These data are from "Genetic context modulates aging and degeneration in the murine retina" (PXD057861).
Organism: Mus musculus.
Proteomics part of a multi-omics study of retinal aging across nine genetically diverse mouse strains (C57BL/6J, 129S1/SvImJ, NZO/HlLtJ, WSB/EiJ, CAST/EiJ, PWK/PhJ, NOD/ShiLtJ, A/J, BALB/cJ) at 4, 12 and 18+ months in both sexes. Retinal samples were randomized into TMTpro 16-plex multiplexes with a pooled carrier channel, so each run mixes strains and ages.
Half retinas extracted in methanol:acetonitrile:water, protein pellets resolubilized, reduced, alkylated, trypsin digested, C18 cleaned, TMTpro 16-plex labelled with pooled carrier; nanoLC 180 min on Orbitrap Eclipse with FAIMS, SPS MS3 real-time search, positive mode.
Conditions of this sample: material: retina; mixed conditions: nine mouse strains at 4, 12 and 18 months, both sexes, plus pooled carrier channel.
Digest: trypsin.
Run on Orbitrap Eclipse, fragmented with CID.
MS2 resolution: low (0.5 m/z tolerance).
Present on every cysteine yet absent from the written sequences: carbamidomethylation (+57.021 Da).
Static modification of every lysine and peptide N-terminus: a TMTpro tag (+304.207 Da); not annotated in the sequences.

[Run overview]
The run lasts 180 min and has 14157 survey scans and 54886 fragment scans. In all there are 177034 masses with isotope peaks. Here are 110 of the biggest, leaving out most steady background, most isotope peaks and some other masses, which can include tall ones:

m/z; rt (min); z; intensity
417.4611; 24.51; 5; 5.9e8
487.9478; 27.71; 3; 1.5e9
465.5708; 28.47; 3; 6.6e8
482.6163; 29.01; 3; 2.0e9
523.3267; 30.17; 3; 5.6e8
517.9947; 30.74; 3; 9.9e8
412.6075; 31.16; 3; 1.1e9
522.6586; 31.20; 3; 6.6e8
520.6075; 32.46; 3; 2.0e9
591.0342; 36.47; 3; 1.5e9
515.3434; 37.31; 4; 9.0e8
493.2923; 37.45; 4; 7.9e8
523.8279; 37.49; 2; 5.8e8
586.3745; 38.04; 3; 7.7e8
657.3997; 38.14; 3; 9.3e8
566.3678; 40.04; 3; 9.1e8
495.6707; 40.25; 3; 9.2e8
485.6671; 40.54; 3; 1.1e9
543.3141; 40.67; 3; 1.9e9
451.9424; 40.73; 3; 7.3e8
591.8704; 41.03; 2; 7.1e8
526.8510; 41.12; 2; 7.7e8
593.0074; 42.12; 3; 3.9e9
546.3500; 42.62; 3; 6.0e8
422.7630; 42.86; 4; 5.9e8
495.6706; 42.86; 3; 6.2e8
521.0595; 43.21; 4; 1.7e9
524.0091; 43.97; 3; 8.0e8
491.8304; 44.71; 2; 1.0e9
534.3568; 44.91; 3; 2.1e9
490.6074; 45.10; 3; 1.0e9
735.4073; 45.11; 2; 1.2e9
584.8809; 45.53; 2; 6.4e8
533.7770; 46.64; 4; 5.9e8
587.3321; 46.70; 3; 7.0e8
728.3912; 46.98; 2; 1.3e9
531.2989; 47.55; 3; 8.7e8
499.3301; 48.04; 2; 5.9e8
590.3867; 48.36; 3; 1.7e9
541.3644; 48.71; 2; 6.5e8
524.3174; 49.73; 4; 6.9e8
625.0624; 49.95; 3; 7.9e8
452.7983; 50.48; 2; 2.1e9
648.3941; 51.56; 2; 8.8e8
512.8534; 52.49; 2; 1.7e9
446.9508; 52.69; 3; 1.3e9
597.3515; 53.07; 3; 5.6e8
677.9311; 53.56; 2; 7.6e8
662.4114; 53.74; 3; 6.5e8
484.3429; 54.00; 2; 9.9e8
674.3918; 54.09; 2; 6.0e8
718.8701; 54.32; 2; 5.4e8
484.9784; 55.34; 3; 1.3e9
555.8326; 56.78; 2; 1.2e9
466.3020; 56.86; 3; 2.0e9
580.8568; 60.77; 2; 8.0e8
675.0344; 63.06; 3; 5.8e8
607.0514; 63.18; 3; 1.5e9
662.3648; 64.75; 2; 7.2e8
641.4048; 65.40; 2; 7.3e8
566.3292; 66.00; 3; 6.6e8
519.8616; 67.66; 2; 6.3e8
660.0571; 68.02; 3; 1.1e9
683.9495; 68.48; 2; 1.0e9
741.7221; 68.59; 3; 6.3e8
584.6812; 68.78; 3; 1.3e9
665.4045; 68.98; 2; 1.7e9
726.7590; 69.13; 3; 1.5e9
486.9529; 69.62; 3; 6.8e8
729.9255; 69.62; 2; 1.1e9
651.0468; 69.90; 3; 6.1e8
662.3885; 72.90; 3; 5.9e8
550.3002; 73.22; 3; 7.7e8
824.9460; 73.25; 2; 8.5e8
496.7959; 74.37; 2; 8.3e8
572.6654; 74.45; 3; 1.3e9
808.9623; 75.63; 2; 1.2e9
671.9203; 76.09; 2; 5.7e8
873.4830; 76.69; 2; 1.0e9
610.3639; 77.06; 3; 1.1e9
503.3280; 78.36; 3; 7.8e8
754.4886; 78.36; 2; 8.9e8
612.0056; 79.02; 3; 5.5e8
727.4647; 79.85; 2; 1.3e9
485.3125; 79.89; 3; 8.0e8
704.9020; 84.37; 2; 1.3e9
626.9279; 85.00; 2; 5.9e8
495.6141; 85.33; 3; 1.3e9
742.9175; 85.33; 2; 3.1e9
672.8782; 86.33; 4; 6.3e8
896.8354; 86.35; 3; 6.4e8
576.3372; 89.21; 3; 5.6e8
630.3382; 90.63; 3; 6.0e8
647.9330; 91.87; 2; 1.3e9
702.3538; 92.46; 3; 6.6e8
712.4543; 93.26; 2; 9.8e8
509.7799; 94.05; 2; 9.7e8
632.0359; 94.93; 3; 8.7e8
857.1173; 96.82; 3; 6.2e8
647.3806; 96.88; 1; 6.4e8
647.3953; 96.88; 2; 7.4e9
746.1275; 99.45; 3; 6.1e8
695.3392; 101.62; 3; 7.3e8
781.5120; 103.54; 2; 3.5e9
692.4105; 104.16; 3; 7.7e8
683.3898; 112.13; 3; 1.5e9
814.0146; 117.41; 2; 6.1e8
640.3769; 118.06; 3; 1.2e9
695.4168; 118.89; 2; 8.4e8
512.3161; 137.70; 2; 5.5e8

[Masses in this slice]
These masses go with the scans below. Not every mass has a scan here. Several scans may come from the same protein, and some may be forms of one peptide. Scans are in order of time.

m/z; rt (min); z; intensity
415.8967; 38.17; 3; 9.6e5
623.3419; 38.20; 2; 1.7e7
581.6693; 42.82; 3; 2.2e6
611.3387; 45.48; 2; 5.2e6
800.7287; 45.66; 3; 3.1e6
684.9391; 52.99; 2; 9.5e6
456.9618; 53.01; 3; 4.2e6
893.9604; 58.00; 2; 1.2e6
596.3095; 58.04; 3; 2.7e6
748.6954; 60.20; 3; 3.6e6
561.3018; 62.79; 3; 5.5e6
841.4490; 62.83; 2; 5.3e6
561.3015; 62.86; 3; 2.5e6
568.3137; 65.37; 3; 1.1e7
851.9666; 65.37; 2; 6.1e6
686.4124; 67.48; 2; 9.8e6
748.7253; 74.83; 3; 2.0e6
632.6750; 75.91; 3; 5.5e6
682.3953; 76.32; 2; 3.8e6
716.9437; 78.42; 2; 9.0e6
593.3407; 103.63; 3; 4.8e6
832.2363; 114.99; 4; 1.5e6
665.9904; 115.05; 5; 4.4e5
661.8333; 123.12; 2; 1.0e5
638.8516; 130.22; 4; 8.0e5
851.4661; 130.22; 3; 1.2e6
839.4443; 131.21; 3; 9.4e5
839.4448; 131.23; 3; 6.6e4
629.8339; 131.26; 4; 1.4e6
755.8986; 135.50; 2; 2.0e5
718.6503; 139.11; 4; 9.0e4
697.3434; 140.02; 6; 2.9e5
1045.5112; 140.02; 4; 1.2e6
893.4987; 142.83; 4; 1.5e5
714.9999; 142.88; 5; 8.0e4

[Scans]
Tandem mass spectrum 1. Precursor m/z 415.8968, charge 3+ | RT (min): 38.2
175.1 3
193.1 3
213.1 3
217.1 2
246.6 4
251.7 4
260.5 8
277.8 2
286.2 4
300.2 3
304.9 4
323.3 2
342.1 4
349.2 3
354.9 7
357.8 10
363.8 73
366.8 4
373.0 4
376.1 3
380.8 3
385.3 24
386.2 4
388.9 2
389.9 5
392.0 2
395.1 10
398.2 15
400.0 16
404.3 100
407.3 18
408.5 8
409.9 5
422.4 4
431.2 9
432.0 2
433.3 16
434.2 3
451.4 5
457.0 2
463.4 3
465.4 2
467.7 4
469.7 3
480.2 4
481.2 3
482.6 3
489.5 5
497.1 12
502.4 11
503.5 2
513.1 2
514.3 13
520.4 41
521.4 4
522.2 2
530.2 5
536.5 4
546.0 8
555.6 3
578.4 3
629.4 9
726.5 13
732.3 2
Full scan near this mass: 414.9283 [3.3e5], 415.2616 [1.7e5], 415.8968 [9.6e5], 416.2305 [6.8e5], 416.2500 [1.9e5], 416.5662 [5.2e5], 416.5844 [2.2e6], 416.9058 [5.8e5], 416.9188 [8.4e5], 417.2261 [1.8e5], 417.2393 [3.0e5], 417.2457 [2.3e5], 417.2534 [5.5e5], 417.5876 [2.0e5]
Best hit: QSPDEPLR
Probability: 99%
Close rivals: -
Source protein: TAR DNA-binding protein 43 (Tardbp, Q921F2)
Annotated peaks: y(3) +PLR 385.3 | y(4) +E 514.3 | y(5) +D 629.4 | y(6) +P 726.5 | y(6) 2+ 363.8 | y(7) 2+ +S 407.3 | b(1) +Q 433.3 | b(2) +S 520.4 | b(5) 2+ +PDE 431.2 | y(7)-H2O 2+ 398.2 | b(2)-H2O 502.4 | b(4)-H2O 2+ 357.8 | y(3) iso1 386.2 | b(1) iso1 434.2 | b(2)-H2O iso1 503.5 | b(2) iso1 521.4

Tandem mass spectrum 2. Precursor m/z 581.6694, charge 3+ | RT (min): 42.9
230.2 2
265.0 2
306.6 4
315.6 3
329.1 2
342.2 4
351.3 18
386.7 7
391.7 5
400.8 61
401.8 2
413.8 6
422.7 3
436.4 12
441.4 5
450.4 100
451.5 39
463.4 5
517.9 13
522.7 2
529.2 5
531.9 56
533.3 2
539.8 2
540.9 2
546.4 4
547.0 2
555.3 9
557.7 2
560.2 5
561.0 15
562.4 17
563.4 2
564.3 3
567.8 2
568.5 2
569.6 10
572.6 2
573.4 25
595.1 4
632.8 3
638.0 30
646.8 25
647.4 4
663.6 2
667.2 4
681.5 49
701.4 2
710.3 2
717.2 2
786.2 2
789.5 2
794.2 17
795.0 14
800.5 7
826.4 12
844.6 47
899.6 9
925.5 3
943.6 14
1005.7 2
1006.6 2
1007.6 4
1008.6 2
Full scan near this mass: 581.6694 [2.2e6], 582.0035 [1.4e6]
Best hit: SHTAVVYTEK
Probability: 99%
Close rivals: -
Source protein: Host cell factor 1 (Hcfc1, Q61191)
Annotated peaks: y(3) +TEK 681.5 | y(4) +Y 844.6 | y(5) +V 943.6 | b(2) +SH 529.2 | b(4) +TA 701.4 | b(4) 2+ 351.3 | b(5) +V 800.5 | b(5) 2+ 400.8 | b(6) +V 899.6 | b(6) 2+ 450.4 | b(7) 2+ +Y 531.9 | b(9) 2+ +TE 646.8 | y(2)-H2O 562.4 | y(4)-H2O 826.4 | b(8)-H2O 2+ 573.4 | b(9)-H2O 2+ 638.0

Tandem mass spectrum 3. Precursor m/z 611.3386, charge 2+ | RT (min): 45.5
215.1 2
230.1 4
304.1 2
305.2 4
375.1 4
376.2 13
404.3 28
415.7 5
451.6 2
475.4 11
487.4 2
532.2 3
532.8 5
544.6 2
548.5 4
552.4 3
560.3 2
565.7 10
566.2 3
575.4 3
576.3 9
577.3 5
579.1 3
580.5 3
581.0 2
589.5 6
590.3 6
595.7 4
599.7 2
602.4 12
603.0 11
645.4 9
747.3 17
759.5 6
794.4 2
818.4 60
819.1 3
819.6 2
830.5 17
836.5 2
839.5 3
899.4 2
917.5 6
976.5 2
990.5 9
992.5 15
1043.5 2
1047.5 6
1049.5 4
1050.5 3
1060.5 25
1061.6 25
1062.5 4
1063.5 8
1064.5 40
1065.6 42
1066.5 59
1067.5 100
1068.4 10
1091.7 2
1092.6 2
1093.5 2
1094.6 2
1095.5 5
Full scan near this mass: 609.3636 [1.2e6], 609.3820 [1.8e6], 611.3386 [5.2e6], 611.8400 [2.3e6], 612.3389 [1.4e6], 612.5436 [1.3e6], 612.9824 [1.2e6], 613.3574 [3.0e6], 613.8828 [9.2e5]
Best hit: VAGINACGR
Probability: 99%
Close rivals: -
Source protein: Host cell factor 1 (Hcfc1, Q61191)
Annotated peaks: y(7) 747.3 | y(8) +A 818.4 | b(1) +V 404.3 | b(2) +A 475.4 | b(4) +GI 645.4 | b(5) +N 759.5 | b(6) +A 830.5 | b(7) +C 990.5 | b(8) +G 1047.5 | y(3)-NH3 375.1 | y(5)-NH3 560.3 | a(1) 376.2 | p-H2O 2+ 602.4

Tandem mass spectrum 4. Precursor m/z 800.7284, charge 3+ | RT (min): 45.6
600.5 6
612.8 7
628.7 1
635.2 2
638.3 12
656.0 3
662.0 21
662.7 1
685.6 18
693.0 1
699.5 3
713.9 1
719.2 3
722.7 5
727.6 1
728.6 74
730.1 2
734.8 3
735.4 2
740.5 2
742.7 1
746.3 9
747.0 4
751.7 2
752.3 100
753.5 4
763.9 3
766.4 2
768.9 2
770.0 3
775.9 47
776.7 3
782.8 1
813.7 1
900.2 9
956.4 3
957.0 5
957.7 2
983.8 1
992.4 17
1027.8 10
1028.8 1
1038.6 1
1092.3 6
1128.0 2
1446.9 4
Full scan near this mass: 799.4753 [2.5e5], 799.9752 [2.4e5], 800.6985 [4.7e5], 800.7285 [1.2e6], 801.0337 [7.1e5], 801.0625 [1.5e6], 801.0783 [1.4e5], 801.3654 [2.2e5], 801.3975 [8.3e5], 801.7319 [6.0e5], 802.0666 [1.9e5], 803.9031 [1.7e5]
Best hit: RLQNGEHEEAGTGDLAAEAAG
Probability: 90%
Close rivals: -
Source protein: Guanylyl cyclase-activating protein 1 (Guca1a, P43081)
Annotated peaks: b(10) 2+ 734.8 | b(14) 2+ 900.2 | b(15) 2+ +L 956.4 | b(15) 3+ 638.3 | b(16) 2+ +A 992.4 | b(16) 3+ 662.0 | b(17) 2+ +A 1027.8 | b(18) 2+ +E 1092.3 | b(18) 3+ 728.6 | b(19) 3+ +A 752.3 | b(20) 3+ +A 775.9 | b(17) 3+ or b(3)-NH3 685.6

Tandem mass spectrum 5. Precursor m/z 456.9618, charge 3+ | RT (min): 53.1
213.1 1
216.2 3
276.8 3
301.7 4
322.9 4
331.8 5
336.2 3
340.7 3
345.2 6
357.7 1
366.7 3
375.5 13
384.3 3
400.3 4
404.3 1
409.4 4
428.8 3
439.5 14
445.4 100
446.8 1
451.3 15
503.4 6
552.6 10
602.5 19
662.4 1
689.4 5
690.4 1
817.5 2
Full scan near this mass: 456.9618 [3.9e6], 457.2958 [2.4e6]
Best hit: VVVSQTK
Probability: 99%
Close rivals: -
Source protein: Nucleolin (Ncl, P09405)
Annotated peaks: y(1) +K 451.3 | y(2) +T 552.6 | y(2) 2+ 276.8 | y(3) 2+ +Q 340.7 | y(4) 2+ +S 384.3 | b(1) +V 404.3 | b(2) +V 503.4 | b(3) +V 602.5 | b(4) +S 689.4 | b(4) 2+ 345.2 | b(5) +Q 817.5 | b(5) 2+ 409.4 | y(4)-H2O 2+ 375.5 | b(4)-H2O 2+ 336.2 | b(5)-H2O 2+ 400.3 | b(4) iso1 690.4

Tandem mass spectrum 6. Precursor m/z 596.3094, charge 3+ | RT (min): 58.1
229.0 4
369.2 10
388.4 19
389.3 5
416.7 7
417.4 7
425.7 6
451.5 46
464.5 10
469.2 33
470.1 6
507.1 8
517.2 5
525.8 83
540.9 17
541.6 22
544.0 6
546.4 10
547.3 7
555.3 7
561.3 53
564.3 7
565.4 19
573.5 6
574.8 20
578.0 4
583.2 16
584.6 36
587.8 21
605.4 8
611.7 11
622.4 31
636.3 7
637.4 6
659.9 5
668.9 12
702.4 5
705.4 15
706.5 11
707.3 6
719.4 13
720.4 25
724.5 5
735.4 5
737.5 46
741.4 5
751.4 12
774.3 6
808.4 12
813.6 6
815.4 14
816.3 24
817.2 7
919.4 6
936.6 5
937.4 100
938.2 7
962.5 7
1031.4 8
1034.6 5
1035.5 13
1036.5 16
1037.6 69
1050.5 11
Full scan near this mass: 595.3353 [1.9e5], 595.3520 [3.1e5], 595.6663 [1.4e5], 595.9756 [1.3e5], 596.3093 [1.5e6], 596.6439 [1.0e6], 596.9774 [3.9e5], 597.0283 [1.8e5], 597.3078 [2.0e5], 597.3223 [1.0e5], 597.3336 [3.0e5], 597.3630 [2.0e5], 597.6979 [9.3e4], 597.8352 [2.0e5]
Best hit: AMEDGEIDGNK
Probability: 99%
Close rivals: -
Source protein: Nucleolin (Ncl, P09405)
Annotated peaks: y(1) +K 451.5 | y(2) +N 565.4 | y(3) +G 622.4 | y(4) +D 737.5 | y(4) 2+ 369.2 | y(5) 2+ +I 425.7 | y(7) +GE 1036.5 | b(2) +AM 507.1 | b(3) +E 636.3 | b(4) +D 751.4 | b(5) +G 808.4 | b(6) +E 937.4 | b(6) 2+ 469.2 | b(7) +I 1050.5 | b(7) 2+ 525.8 | b(8) 2+ +D 583.2 | b(9) 2+ +G 611.7 | b(10) 2+ +N 668.9 | y(3)-NH3 605.4 | y(4)-H2O 719.4 | y(4)-NH3 720.4 | y(6)-NH3 962.5 | b(10)-H2O 2+ 659.9 | b(6) iso1 938.2

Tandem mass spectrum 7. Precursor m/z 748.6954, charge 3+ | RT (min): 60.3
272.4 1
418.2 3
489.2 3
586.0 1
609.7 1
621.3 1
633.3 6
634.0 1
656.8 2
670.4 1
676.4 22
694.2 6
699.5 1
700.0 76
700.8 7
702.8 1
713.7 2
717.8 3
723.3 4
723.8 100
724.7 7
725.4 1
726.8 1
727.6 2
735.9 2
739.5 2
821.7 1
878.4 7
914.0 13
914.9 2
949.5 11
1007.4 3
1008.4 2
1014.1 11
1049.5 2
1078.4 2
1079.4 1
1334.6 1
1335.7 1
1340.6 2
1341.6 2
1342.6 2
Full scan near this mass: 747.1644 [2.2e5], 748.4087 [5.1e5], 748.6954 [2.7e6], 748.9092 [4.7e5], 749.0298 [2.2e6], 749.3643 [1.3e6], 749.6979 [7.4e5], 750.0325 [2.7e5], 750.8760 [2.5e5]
Compared with scan 4, the neutral mass is about 156.10 Da lighter. Shifted by that mass, divided by the ion's charge: that scan's b(10) 2+ to 656.8 (b(9) 2+ here), b(15) 2+ to 878.4 (b(14) 2+ here), b(17) 2+ to 949.5 (b(16) 2+ here), b(18) 2+ to 1014.1 (b(17) 2+ here).
Best hit: LQNGEHEEAGTGDLAAEAAG
Probability: 99%
Close rivals: -
Source protein: Guanylyl cyclase-activating protein 1 (Guca1a, P43081)
Annotated peaks: y(6) 489.2 | y(15) 2+ 700.0 | b(9) 2+ 656.8 | b(14) 2+ 878.4 | b(16) 2+ +AA 949.5 | b(17) 2+ +E 1014.1 | b(10)-H2O 2+ 676.4 | y(19) 2+ or b(15) 2+ 914.0

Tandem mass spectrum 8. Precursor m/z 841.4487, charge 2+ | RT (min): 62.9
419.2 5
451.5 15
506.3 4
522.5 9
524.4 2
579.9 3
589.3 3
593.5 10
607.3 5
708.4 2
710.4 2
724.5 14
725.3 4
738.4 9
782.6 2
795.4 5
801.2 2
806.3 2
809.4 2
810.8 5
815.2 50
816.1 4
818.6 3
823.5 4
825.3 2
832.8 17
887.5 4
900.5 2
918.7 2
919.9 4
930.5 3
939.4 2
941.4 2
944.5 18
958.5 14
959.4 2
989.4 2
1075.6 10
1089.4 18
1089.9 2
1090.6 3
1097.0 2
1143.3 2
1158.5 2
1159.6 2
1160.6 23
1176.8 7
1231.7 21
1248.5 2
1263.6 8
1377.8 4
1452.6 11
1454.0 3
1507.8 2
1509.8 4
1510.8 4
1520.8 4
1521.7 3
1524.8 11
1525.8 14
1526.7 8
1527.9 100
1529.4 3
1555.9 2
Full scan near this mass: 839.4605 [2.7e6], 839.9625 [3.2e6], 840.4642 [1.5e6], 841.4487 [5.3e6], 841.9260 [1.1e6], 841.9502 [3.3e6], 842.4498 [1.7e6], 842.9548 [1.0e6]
Best hit: NSTMGYMAAK
Probability: 99%
Close rivals: -
Source protein: Heat shock protein HSP 90-alpha (Hsp90aa1, P07901)
Annotated peaks: y(1) +K 451.5 | y(2) +A 522.5 | y(3) +A 593.5 | y(4) +M 724.5 | y(5) +Y 887.5 | y(6) +G 944.5 | y(7) +M 1075.6 | y(8) +T 1176.8 | y(9) +S 1263.6 | b(1) +N 419.2 | b(2) +S 506.3 | b(3) +T 607.3 | b(4) +M 738.4 | b(5) +G 795.4 | b(6) +Y 958.5 | b(7) +M 1089.4 | b(8) +A 1160.6 | b(9) +A 1231.7 | b(3)-H2O 589.3 | a(6) 930.5 | p-H2O 2+ 832.8 | y(4) iso1 725.3 | b(6) iso1 959.4

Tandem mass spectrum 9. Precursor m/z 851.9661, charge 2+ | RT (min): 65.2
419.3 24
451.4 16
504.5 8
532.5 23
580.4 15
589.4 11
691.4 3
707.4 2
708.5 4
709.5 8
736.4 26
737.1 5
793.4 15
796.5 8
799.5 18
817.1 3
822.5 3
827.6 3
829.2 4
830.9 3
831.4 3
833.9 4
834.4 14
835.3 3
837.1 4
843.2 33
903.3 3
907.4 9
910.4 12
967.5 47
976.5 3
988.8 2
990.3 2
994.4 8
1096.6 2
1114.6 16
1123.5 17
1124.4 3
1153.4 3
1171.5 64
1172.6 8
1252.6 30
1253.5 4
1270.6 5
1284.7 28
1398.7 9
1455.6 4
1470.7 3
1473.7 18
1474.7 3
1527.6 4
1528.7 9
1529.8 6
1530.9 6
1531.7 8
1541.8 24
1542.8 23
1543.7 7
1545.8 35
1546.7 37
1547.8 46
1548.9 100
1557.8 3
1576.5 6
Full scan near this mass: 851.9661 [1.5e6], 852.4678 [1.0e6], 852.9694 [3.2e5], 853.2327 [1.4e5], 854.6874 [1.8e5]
Best hit: NLGFGGGSEEK
Probability: 99%
Close rivals: -
Source protein: Complexin-4 (Cplx4, Q80WM3)
Annotated peaks: y(1) +K 451.4 | y(2) +E 580.4 | y(3) +E 709.5 | y(4) +S 796.5 | y(6) +GG 910.4 | y(7) +G 967.5 | y(8) +F 1114.6 | y(9) +G 1171.5 | y(10) +L 1284.7 | b(1) +N 419.3 | b(2) +L 532.5 | b(3) +G 589.4 | b(4) +F 736.4 | b(5) +G 793.4 | b(7) +GG 907.4 | b(8) +S 994.4 | b(9) +E 1123.5 | b(10) +E 1252.6 | y(3)-H2O 691.4 | y(8)-H2O 1096.6 | b(8)-H2O 976.5 | a(2) 504.5 | a(4) 708.5 | a(6) 822.5 | p-H2O 2+ 843.2 | b(9) iso1 1124.4 | y(9) iso1 1172.6 | b(10) iso1 1253.5

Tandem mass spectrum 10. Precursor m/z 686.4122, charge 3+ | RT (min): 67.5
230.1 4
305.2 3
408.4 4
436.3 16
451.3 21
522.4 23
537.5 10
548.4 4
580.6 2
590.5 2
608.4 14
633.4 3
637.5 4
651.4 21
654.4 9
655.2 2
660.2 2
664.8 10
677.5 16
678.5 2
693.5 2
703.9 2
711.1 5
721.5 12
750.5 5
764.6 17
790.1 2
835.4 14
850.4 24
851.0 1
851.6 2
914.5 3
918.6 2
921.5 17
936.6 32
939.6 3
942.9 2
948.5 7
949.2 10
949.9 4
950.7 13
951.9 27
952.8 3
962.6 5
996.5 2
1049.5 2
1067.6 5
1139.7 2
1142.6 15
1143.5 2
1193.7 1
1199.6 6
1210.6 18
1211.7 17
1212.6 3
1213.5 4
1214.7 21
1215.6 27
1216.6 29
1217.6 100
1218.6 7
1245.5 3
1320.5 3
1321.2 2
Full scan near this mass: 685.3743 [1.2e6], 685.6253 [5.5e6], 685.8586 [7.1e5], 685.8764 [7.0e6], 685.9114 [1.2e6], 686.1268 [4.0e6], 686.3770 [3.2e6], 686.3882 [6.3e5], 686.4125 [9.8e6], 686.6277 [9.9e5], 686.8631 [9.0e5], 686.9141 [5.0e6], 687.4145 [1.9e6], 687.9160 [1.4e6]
Best hit: KPSSSPDLWK
Probability: 90%
Close rivals: -
Source protein: Chromosome alignment-maintaining phosphoprotein 1 (Champ1, Q8K327)
Annotated peaks: y(1) +K 451.3 | y(2) +W 637.5 | y(3) +L 750.5 | y(5) +PD 962.6 | y(9) 1320.5 | b(3) +KPS 921.5 | b(5) 2+ +SS 548.4 | b(7) 2+ +PD 654.4 | b(8) 2+ +L 711.1

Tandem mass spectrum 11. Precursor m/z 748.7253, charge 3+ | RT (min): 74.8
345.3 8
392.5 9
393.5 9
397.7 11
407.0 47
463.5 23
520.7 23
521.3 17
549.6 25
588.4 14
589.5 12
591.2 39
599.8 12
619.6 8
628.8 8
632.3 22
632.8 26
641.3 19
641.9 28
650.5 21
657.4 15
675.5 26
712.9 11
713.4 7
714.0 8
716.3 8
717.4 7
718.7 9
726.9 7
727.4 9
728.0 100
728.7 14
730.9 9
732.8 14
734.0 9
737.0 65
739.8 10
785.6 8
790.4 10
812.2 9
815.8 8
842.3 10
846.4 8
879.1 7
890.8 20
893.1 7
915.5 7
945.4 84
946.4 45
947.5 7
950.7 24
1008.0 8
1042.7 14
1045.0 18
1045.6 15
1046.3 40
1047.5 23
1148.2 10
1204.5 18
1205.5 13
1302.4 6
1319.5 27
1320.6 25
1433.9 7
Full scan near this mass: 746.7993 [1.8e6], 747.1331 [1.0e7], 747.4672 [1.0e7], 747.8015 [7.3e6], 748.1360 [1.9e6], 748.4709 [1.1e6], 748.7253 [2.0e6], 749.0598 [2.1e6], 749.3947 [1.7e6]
Best hit: ALVSHLDGTTPVCEDIGR
Probability: 99%
Close rivals: -
Source protein: Cytochrome b-c1 complex subunit 1, mitochondrial (Uqcrc1, Q9CZ13)
Annotated peaks: y(3) +IGR 345.3 | y(8) 945.4 | y(9) +T 1046.3 | y(11) +GT 1204.5 | y(12) +D 1319.5 | y(14) 2+ +HL 785.6 | b(3) +ALV 588.4 | b(4) +S 675.5 | b(5) 2+ +H 407.0 | b(6) 2+ +L 463.5 | b(7) 2+ +D 520.7 | b(9) 2+ +GT 599.8 | b(10) 2+ +T 650.5 | b(14) 2+ 893.1 | b(15) 2+ +D 950.7 | b(4)-H2O 657.4 | y(8) iso1 946.4 | y(9) iso1 1047.5 | y(11) iso1 1205.5 | y(12) iso1 1320.6

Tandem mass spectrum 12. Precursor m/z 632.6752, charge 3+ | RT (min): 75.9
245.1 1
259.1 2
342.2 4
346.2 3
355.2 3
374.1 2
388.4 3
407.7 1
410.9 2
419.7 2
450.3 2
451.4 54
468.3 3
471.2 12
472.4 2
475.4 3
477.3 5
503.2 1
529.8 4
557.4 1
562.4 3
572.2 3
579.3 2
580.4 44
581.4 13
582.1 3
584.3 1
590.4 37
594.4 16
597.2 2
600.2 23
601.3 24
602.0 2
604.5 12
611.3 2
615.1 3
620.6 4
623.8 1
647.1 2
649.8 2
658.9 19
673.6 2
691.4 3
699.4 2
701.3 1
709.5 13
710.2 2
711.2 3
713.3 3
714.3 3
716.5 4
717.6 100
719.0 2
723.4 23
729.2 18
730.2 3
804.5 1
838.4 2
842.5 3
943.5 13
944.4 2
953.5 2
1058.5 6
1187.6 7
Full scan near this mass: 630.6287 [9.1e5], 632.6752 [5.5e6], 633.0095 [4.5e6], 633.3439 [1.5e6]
Best hit: GLELPEDEEEK
Probability: 99%
Close rivals: -
Source protein: Heat shock protein HSP 90-alpha (Hsp90aa1, P07901) (or a close relative)
Annotated peaks: y(1) +K 451.4 | y(2) +E 580.4 | y(3) +E 709.5 | y(3) 2+ 355.2 | y(4) +E 838.4 | y(5) +D 953.5 | y(5) 2+ 477.3 | y(7) 2+ +PE 590.4 | y(8) 2+ +L 647.1 | b(2) +GL 475.4 | b(3) +E 604.5 | b(4) +L 717.6 | b(6) +PE 943.5 | b(7) +D 1058.5 | b(7) 2+ 529.8 | b(8) +E 1187.6 | b(8) 2+ 594.4 | b(9) 2+ +E 658.9 | b(10) 2+ +E 723.4 | y(2)-H2O 562.4 | y(3)-H2O 691.4 | y(2) iso1 581.4 | b(6) iso1 944.4

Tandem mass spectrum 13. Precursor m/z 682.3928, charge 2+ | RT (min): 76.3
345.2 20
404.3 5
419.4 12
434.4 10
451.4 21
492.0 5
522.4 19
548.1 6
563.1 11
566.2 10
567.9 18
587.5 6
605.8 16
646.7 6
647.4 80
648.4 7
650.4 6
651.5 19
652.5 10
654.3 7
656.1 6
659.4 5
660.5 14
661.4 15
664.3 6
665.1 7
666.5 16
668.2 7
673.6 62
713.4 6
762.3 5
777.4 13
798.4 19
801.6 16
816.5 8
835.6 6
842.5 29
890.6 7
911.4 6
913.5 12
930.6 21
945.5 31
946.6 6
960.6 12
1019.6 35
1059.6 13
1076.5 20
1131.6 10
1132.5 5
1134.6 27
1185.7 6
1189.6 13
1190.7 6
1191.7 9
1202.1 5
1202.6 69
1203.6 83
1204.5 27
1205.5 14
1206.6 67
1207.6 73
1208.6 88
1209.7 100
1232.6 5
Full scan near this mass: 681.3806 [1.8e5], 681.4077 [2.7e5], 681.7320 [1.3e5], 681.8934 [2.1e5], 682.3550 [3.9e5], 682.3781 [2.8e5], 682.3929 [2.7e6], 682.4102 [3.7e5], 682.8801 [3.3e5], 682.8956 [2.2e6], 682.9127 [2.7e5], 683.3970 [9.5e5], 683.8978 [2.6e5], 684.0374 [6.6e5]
Best hit: EELTLEGIR
Probability: 80%
Close rivals: -
Source protein: Eukaryotic initiation factor 4A-I (Eif4a1, P60843), if the peptide is right
Annotated peaks: y(3) +GIR 345.2 | y(5) +LE 587.5 | y(7) +LT 801.6 | y(8) +E 930.6 | b(1) +E 434.4 | b(4) +ELT 777.4 | b(5) +L 890.6 | b(6) +E 1019.6 | b(7) +G 1076.5 | b(8) +I 1189.6 | y(8)-NH3 913.5 | p-H2O 2+ 673.6 | b(8) iso1 1190.7

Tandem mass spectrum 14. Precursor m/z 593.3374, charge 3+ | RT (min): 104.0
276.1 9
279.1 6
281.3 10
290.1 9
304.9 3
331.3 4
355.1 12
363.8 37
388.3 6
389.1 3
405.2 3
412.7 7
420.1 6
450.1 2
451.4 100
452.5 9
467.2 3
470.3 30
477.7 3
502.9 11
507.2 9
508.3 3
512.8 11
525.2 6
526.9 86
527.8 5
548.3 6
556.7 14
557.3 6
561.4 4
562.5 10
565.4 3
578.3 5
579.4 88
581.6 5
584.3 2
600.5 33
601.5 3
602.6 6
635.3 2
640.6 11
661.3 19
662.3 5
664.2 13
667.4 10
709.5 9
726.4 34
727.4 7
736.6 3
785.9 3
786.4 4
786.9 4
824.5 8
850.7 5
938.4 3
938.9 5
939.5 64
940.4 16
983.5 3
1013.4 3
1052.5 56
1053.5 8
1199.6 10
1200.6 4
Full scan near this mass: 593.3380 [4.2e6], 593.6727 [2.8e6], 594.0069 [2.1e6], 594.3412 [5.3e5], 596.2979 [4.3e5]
Best hit: DQIYDIFQK
Probability: 99%
Close rivals: -
Source protein: Eukaryotic initiation factor 4A-I (Eif4a1, P60843)
Annotated peaks: y(1) +K 451.4 | y(2) +Q 579.4 | y(2) 2+ 290.1 | y(3) +F 726.4 | y(3) 2+ 363.8 | y(5) 2+ +DI 477.7 | b(2) +DQ 548.3 | b(3) +I 661.3 | b(4) +Y 824.5 | b(4) 2+ 412.7 | b(5) +D 939.5 | b(5) 2+ 470.3 | b(6) +I 1052.5 | b(6) 2+ 526.9 | b(7) +F 1199.6 | b(7) 2+ 600.5 | b(8) 2+ +Q 664.2 | y(1) iso1 452.5 | b(3) iso1 662.3 | y(3) iso1 727.4 | b(5) iso1 940.4 | b(6) iso1 1053.5 | b(7) iso1 1200.6

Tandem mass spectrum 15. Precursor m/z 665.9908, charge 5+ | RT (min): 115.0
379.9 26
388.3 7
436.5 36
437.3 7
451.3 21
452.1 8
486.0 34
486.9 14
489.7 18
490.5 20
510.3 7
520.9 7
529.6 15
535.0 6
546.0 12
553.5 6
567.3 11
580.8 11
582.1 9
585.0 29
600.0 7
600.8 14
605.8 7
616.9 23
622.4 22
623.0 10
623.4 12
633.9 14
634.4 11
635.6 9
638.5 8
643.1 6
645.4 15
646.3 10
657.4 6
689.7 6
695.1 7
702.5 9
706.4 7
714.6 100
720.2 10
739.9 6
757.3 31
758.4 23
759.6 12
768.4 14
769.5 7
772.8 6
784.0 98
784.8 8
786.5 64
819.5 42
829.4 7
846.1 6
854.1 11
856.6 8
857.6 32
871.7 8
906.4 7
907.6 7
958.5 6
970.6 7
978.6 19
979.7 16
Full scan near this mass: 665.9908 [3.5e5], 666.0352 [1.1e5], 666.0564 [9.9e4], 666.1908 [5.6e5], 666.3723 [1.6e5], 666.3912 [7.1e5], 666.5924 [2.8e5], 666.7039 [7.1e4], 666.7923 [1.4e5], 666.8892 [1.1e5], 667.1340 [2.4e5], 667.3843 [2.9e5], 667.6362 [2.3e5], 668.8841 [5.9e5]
Best hit: LNIIIVSEGAIDMQNKPITSEK
Probability: 99%
Close rivals: -
Source protein: ATP-dependent 6-phosphofructokinase, platelet type (Pfkp, Q9WUA3)
Annotated peaks: y(1) +K 451.3 | y(4) +TSE 768.4 | y(6) +PI 978.6 | y(15) 3+ 757.3 | y(16) 3+ +S 786.5 | y(17) 3+ +V 819.5 | b(3) +LNI 645.4 | b(5) +II 871.7 | b(5) 2+ 436.5 | b(6) 2+ +V 486.0 | b(11) 2+ 714.6 | b(15) 2+ 958.5 | y(4) iso1 769.5

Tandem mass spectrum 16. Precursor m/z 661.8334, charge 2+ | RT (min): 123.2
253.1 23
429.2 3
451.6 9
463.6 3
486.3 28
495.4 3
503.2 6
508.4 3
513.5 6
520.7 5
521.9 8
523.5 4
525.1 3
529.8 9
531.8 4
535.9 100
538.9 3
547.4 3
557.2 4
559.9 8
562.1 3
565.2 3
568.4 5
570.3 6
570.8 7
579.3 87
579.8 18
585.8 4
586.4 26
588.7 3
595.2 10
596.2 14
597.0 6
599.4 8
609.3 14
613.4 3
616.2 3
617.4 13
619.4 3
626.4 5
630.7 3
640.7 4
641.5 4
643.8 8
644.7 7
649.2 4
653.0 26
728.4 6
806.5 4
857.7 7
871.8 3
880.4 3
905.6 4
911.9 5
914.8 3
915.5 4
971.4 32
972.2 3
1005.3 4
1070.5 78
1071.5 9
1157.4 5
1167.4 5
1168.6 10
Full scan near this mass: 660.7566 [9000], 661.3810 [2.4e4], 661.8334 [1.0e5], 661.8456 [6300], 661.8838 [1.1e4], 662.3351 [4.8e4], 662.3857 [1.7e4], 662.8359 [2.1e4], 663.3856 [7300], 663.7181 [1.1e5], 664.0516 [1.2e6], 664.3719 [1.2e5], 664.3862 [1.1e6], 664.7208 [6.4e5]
Best hit: FFEENVSF
Probability: 99%
Close rivals: -
Source protein: Serine/threonine-protein kinase Nek4 (Nek4, Q9Z1J2)
Annotated peaks: y(2) +SF 253.1 | y(5) +ENV 595.2 | b(2) +FF 599.4 | b(3) +E 728.4 | b(5) +EN 971.4 | b(6) +V 1070.5 | p-H2O 2+ 653.0 | b(6) iso1 1071.5

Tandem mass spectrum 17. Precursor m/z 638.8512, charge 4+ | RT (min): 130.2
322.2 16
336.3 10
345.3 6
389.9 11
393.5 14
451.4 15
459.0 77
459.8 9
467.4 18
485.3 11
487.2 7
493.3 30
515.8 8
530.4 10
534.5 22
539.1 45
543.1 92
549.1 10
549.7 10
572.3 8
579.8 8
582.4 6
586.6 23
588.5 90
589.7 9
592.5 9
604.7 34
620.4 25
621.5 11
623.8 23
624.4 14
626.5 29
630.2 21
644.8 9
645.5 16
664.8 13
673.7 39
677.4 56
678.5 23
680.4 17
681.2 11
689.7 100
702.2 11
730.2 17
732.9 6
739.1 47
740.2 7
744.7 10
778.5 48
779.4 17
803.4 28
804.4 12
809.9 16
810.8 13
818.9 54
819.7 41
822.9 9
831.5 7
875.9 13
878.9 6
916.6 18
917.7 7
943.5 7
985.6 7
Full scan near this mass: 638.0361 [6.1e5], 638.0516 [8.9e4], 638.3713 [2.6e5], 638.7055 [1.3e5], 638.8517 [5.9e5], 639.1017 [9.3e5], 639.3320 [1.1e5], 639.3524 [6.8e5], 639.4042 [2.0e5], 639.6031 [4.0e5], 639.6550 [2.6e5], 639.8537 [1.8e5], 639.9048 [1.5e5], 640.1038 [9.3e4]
Best hit: LGITNLCVIGGDGSLTGANLFR
Probability: 99%
Close rivals: -
Source protein: ATP-dependent 6-phosphofructokinase, platelet type (Pfkp, Q9WUA3)
Annotated peaks: y(2) +FR 322.2 | y(5) +ANL 620.4 | y(6) +G 677.4 | y(7) +T 778.5 | y(7) 2+ 389.9 | y(12) 2+ 604.7 | y(14) 2+ +IG 689.7 | y(15) 2+ +V 739.1 | y(16) 2+ +C 818.9 | b(3) +LGI 588.5 | b(4) 2+ +T 345.3 | b(6) +NL 916.6 | b(6) 2+ 459.0 | b(11) 2+ 702.2 | b(14) 2+ +DGS 831.5 | y(5) iso1 621.5 | y(6) iso1 678.5 | y(7) iso1 779.4 | b(6) iso1 917.7

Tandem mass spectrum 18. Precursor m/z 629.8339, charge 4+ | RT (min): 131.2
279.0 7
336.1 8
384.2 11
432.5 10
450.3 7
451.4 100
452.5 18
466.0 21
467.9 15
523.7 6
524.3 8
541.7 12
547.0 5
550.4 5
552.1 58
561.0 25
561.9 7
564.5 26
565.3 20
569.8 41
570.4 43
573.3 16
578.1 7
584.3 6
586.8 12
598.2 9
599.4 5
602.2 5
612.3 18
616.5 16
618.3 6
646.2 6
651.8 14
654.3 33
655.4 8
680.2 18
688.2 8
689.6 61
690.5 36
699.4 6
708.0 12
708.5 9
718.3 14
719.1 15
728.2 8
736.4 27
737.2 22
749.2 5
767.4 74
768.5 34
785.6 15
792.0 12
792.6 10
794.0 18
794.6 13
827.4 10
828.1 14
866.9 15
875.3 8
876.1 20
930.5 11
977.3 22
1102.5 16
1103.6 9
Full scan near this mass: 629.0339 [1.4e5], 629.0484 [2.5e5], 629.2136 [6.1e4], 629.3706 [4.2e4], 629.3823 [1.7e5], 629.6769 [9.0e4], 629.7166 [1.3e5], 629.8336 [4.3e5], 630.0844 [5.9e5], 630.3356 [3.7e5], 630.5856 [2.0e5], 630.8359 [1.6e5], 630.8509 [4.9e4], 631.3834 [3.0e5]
Best hit: MFAIYDGFEGFANGQIK
Probability: 99%
Close rivals: -
Source protein: ATP-dependent 6-phosphofructokinase, platelet type (Pfkp, Q9WUA3)
Annotated peaks: y(1) +K 451.4 | y(2) +I 564.5 | y(6) 2+ 467.9 | y(8) 2+ +GF 569.8 | y(10) 2+ +FE 708.0 | y(11) 2+ +G 736.4 | y(12) 2+ +D 794.0 | b(3) +MFA 654.3 | b(4) +I 767.4 | b(5) +Y 930.5 | b(7) +DG 1102.5 | b(9) 2+ +FE 689.6 | b(10) 2+ +G 718.3 | b(11) 2+ +F 792.0 | b(12) 2+ +A 827.4 | b(15) 2+ +NGQ 977.3 | b(8)-H2O 2+ 616.5 | y(13) 2+ or b(13)-H2O 2+ 875.3 | y(1) iso1 452.5 | b(3) iso1 655.4 | b(4) iso1 768.5 | b(7) iso1 1103.6

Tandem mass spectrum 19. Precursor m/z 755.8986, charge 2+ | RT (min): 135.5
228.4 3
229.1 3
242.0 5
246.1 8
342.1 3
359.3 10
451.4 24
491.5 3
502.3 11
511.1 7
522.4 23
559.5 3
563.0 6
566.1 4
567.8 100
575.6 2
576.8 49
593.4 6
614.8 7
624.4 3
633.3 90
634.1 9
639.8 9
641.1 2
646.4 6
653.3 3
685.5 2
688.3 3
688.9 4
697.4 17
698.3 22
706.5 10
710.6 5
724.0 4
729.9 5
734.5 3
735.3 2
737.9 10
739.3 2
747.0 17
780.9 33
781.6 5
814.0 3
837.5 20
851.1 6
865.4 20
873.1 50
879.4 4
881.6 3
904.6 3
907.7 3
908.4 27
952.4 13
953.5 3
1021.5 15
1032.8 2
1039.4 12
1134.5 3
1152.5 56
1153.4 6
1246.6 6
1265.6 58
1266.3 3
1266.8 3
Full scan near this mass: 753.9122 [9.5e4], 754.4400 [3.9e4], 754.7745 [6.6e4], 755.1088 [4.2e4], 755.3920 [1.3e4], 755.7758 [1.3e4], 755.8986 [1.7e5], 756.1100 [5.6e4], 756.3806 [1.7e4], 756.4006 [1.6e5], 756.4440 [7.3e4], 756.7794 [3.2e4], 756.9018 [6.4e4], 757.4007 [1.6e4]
Best hit: WDCVSSILQV
Probability: 99%
Close rivals: -
Source protein: ATP-dependent 6-phosphofructokinase, platelet type (Pfkp, Q9WUA3)
Annotated peaks: y(2) +QV 246.1 | y(3) +L 359.3 | y(6) +SSI 646.4 | b(4) 865.4 | b(5) +S 952.4 | b(6) +S 1039.4 | b(7) +I 1152.5 | b(8) +L 1265.6 | y(2)-NH3 229.1 | y(3)-NH3 342.1 | b(6)-H2O 1021.5 | b(7)-H2O 1134.5 | a(4) 837.5 | p-H2O 2+ 747.0 | b(5) iso1 953.5 | b(7) iso1 1153.4

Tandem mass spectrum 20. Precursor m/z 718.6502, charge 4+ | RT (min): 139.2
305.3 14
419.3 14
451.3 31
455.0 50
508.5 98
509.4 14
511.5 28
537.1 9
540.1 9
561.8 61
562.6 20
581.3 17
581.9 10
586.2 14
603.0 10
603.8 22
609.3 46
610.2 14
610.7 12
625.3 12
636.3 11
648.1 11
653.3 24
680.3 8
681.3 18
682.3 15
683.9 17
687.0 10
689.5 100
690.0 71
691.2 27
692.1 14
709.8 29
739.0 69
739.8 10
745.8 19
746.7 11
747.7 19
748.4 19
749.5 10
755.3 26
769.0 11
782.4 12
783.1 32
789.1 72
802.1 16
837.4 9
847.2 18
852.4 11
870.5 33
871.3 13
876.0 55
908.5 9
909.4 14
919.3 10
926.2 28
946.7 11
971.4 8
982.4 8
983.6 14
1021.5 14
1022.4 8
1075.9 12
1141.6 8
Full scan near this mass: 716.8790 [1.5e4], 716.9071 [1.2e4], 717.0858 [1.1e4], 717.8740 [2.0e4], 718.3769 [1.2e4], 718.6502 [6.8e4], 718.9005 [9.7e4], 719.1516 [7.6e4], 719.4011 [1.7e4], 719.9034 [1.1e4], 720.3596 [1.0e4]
Best hit: FEQQALTGDSLPSLVCVITGK
Probability: 99%
Close rivals: -
Source protein: Chitobiosyldiphosphodolichol beta-mannosyltransferase (Alg1, Q921Q3)
Annotated peaks: y(1) +K 451.3 | y(2) +G 508.5 | y(3) +T 609.3 | y(3) 2+ 305.3 | y(10) 2+ 689.5 | y(13) 2+ +DSL 847.2 | y(15) 2+ +TG 926.2 | b(2) +FE 581.3 | b(4) +QQ 837.4 | b(5) +A 908.5 | b(5) 2+ 455.0 | b(6) +L 1021.5 | b(17) 2+ 1075.9 | b(11)-H2O 2+ 739.0 | y(2) iso1 509.4 | y(3) iso1 610.2 | b(6) iso1 1022.4

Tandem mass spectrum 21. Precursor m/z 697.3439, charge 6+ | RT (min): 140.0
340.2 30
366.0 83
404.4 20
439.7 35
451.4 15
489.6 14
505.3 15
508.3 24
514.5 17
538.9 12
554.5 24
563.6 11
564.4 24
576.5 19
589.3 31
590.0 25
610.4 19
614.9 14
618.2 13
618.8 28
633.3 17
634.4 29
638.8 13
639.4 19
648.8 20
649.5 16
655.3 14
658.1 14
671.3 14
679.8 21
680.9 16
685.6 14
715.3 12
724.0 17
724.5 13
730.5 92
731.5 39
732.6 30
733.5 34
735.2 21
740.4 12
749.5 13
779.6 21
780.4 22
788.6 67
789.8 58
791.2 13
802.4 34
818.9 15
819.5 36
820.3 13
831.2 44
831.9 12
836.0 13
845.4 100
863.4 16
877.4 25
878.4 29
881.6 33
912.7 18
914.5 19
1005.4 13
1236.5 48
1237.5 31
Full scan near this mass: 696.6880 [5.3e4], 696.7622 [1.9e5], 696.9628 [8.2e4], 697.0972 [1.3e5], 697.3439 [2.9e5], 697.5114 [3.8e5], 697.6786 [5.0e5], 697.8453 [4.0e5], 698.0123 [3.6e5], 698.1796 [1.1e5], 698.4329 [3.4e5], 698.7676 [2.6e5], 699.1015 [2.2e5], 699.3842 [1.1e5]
Best hit: VTEDENDEPIEIPSEDDGTVLLSTVTAQFPGACGLR
Probability: 90%
Close rivals: -
Source protein: TAR DNA-binding protein 43 (Tardbp, Q921F2)
Annotated peaks: y(5) 576.5 | y(6) +G 633.3 | y(7) +P 730.5 | y(7) 2+ 366.0 | y(8) +F 877.4 | y(9) +Q 1005.4 | y(10) 2+ +A 538.9 | y(11) 2+ +T 589.3 | y(12) 2+ +V 638.8 | b(1) +V 404.4 | b(3) +TE 634.4 | b(4) +D 749.5 | b(5) +E 878.4 | b(8) +NDE 1236.5 | b(11) 2+ +PIE 788.6 | y(4) or b(2) 505.3 | y(7) iso1 731.5 | b(8) iso1 1237.5

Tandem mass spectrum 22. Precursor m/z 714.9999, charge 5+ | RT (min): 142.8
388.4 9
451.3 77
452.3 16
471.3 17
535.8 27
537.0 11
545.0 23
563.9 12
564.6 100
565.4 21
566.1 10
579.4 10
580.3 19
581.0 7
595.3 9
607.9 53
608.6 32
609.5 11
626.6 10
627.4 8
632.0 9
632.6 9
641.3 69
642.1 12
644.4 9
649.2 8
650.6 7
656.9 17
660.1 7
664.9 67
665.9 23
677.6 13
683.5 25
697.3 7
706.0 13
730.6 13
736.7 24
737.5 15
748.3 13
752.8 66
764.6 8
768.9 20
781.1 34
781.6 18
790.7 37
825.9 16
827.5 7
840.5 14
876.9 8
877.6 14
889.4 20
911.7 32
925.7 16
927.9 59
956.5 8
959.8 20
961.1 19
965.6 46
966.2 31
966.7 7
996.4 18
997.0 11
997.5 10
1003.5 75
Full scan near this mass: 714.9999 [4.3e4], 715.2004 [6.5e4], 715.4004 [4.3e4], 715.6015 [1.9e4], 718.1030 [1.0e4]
Best hit: AFAFVTFADDKVAQSLCGEDLIIK
Probability: 90%
Close rivals: -
Source protein: TAR DNA-binding protein 43 (Tardbp, Q921F2)
Annotated peaks: y(1) +K 451.3 | y(2) +I 564.6 | y(3) +I 677.6 | y(4) +L 790.7 | y(8) 2+ 626.6 | y(12) 2+ 825.9 | b(5) 840.5 | b(12) 2+ 961.1 | b(13) 2+ +A 997.0 | y(1) iso1 452.3 | y(2) iso1 565.4

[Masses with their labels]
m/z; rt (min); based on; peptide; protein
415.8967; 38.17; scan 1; QSPDEPLR; Tardbp
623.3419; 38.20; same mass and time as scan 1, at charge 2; QSPDEPLR; Tardbp
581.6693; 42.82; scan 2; SHTAVVYTEK; Hcfc1
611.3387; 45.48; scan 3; VAGINACGR; Hcfc1
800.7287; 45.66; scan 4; RLQNGEHEEAGTGDLAAEAAG; Guca1a
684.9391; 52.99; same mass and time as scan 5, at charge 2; VVVSQTK; Ncl
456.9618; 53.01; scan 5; VVVSQTK; Ncl
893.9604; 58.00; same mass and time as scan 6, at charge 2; AMEDGEIDGNK; Ncl
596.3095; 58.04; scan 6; AMEDGEIDGNK; Ncl
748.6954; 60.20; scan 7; LQNGEHEEAGTGDLAAEAAG; Guca1a
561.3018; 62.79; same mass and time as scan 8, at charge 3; NSTMGYMAAK; Hsp90aa1
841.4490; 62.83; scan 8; NSTMGYMAAK; Hsp90aa1
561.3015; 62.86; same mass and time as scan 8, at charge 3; NSTMGYMAAK; Hsp90aa1
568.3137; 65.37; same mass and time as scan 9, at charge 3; NLGFGGGSEEK; Cplx4
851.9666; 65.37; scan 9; NLGFGGGSEEK; Cplx4
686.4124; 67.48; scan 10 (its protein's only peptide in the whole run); KPSSSPDLWK; Champ1 (rests on one peptide)
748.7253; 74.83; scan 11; ALVSHLDGTTPVCEDIGR; Uqcrc1
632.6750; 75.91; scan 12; GLELPEDEEEK; Hsp90aa1 (or a close relative)
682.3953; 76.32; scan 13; EELTLEGIR (uncertain); Eif4a1, if the peptide is right
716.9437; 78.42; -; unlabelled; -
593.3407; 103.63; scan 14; DQIYDIFQK; Eif4a1
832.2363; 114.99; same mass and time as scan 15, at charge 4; LNIIIVSEGAIDMQNKPITSEK; Pfkp
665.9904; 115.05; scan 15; LNIIIVSEGAIDMQNKPITSEK; Pfkp
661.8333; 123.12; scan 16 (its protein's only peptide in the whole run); FFEENVSF; Nek4 (rests on one peptide)
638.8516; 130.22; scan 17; LGITNLCVIGGDGSLTGANLFR; Pfkp
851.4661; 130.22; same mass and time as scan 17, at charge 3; LGITNLCVIGGDGSLTGANLFR; Pfkp
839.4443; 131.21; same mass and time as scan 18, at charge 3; MFAIYDGFEGFANGQIK; Pfkp
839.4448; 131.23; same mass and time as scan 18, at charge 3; MFAIYDGFEGFANGQIK; Pfkp
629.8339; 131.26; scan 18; MFAIYDGFEGFANGQIK; Pfkp
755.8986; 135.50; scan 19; WDCVSSILQV; Pfkp
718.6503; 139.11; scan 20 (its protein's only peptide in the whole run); FEQQALTGDSLPSLVCVITGK; Alg1 (rests on one peptide)
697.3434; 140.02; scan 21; VTEDENDEPIEIPSEDDGTVLLSTVTAQFPGACGLR; Tardbp
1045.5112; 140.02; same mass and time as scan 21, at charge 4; VTEDENDEPIEIPSEDDGTVLLSTVTAQFPGACGLR; Tardbp
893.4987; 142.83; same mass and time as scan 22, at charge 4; AFAFVTFADDKVAQSLCGEDLIIK; Tardbp
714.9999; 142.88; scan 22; AFAFVTFADDKVAQSLCGEDLIIK; Tardbp

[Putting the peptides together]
- Scans 1, 21 and 22: 3 peptides of TAR DNA-binding protein 43 (Tardbp, Q921F2). These scans cover residues 7-42, 182-189 and 228-251 of its 414 residues.
- Scans 2 and 3: 2 peptides of Host cell factor 1 (Hcfc1, Q61191). These scans cover residues 202-211 and 1876-1884 of its 2045 residues.
- Scans 4 and 7: 2 peptides of Guanylyl cyclase-activating protein 1 (Guca1a, P43081). These scans cover residues 182-202 of its 202 residues.
- Scans 5 and 6: 2 peptides of Nucleolin (Ncl, P09405). These scans cover residues 64-70 and 626-636 of its 707 residues.
- Scans 8 and 12: 2 peptides of Heat shock protein HSP 90-alpha (Hsp90aa1, P07901). These scans cover residues 549-559 and 623-632 of its 733 residues. 1 of the peptides could also come from a close relative.
- Scans 15, 17, 18 and 19: 4 peptides of ATP-dependent 6-phosphofructokinase, platelet type (Pfkp, Q9WUA3). These scans cover residues 78-87, 116-137, 265-286 and 442-458 of its 784 residues.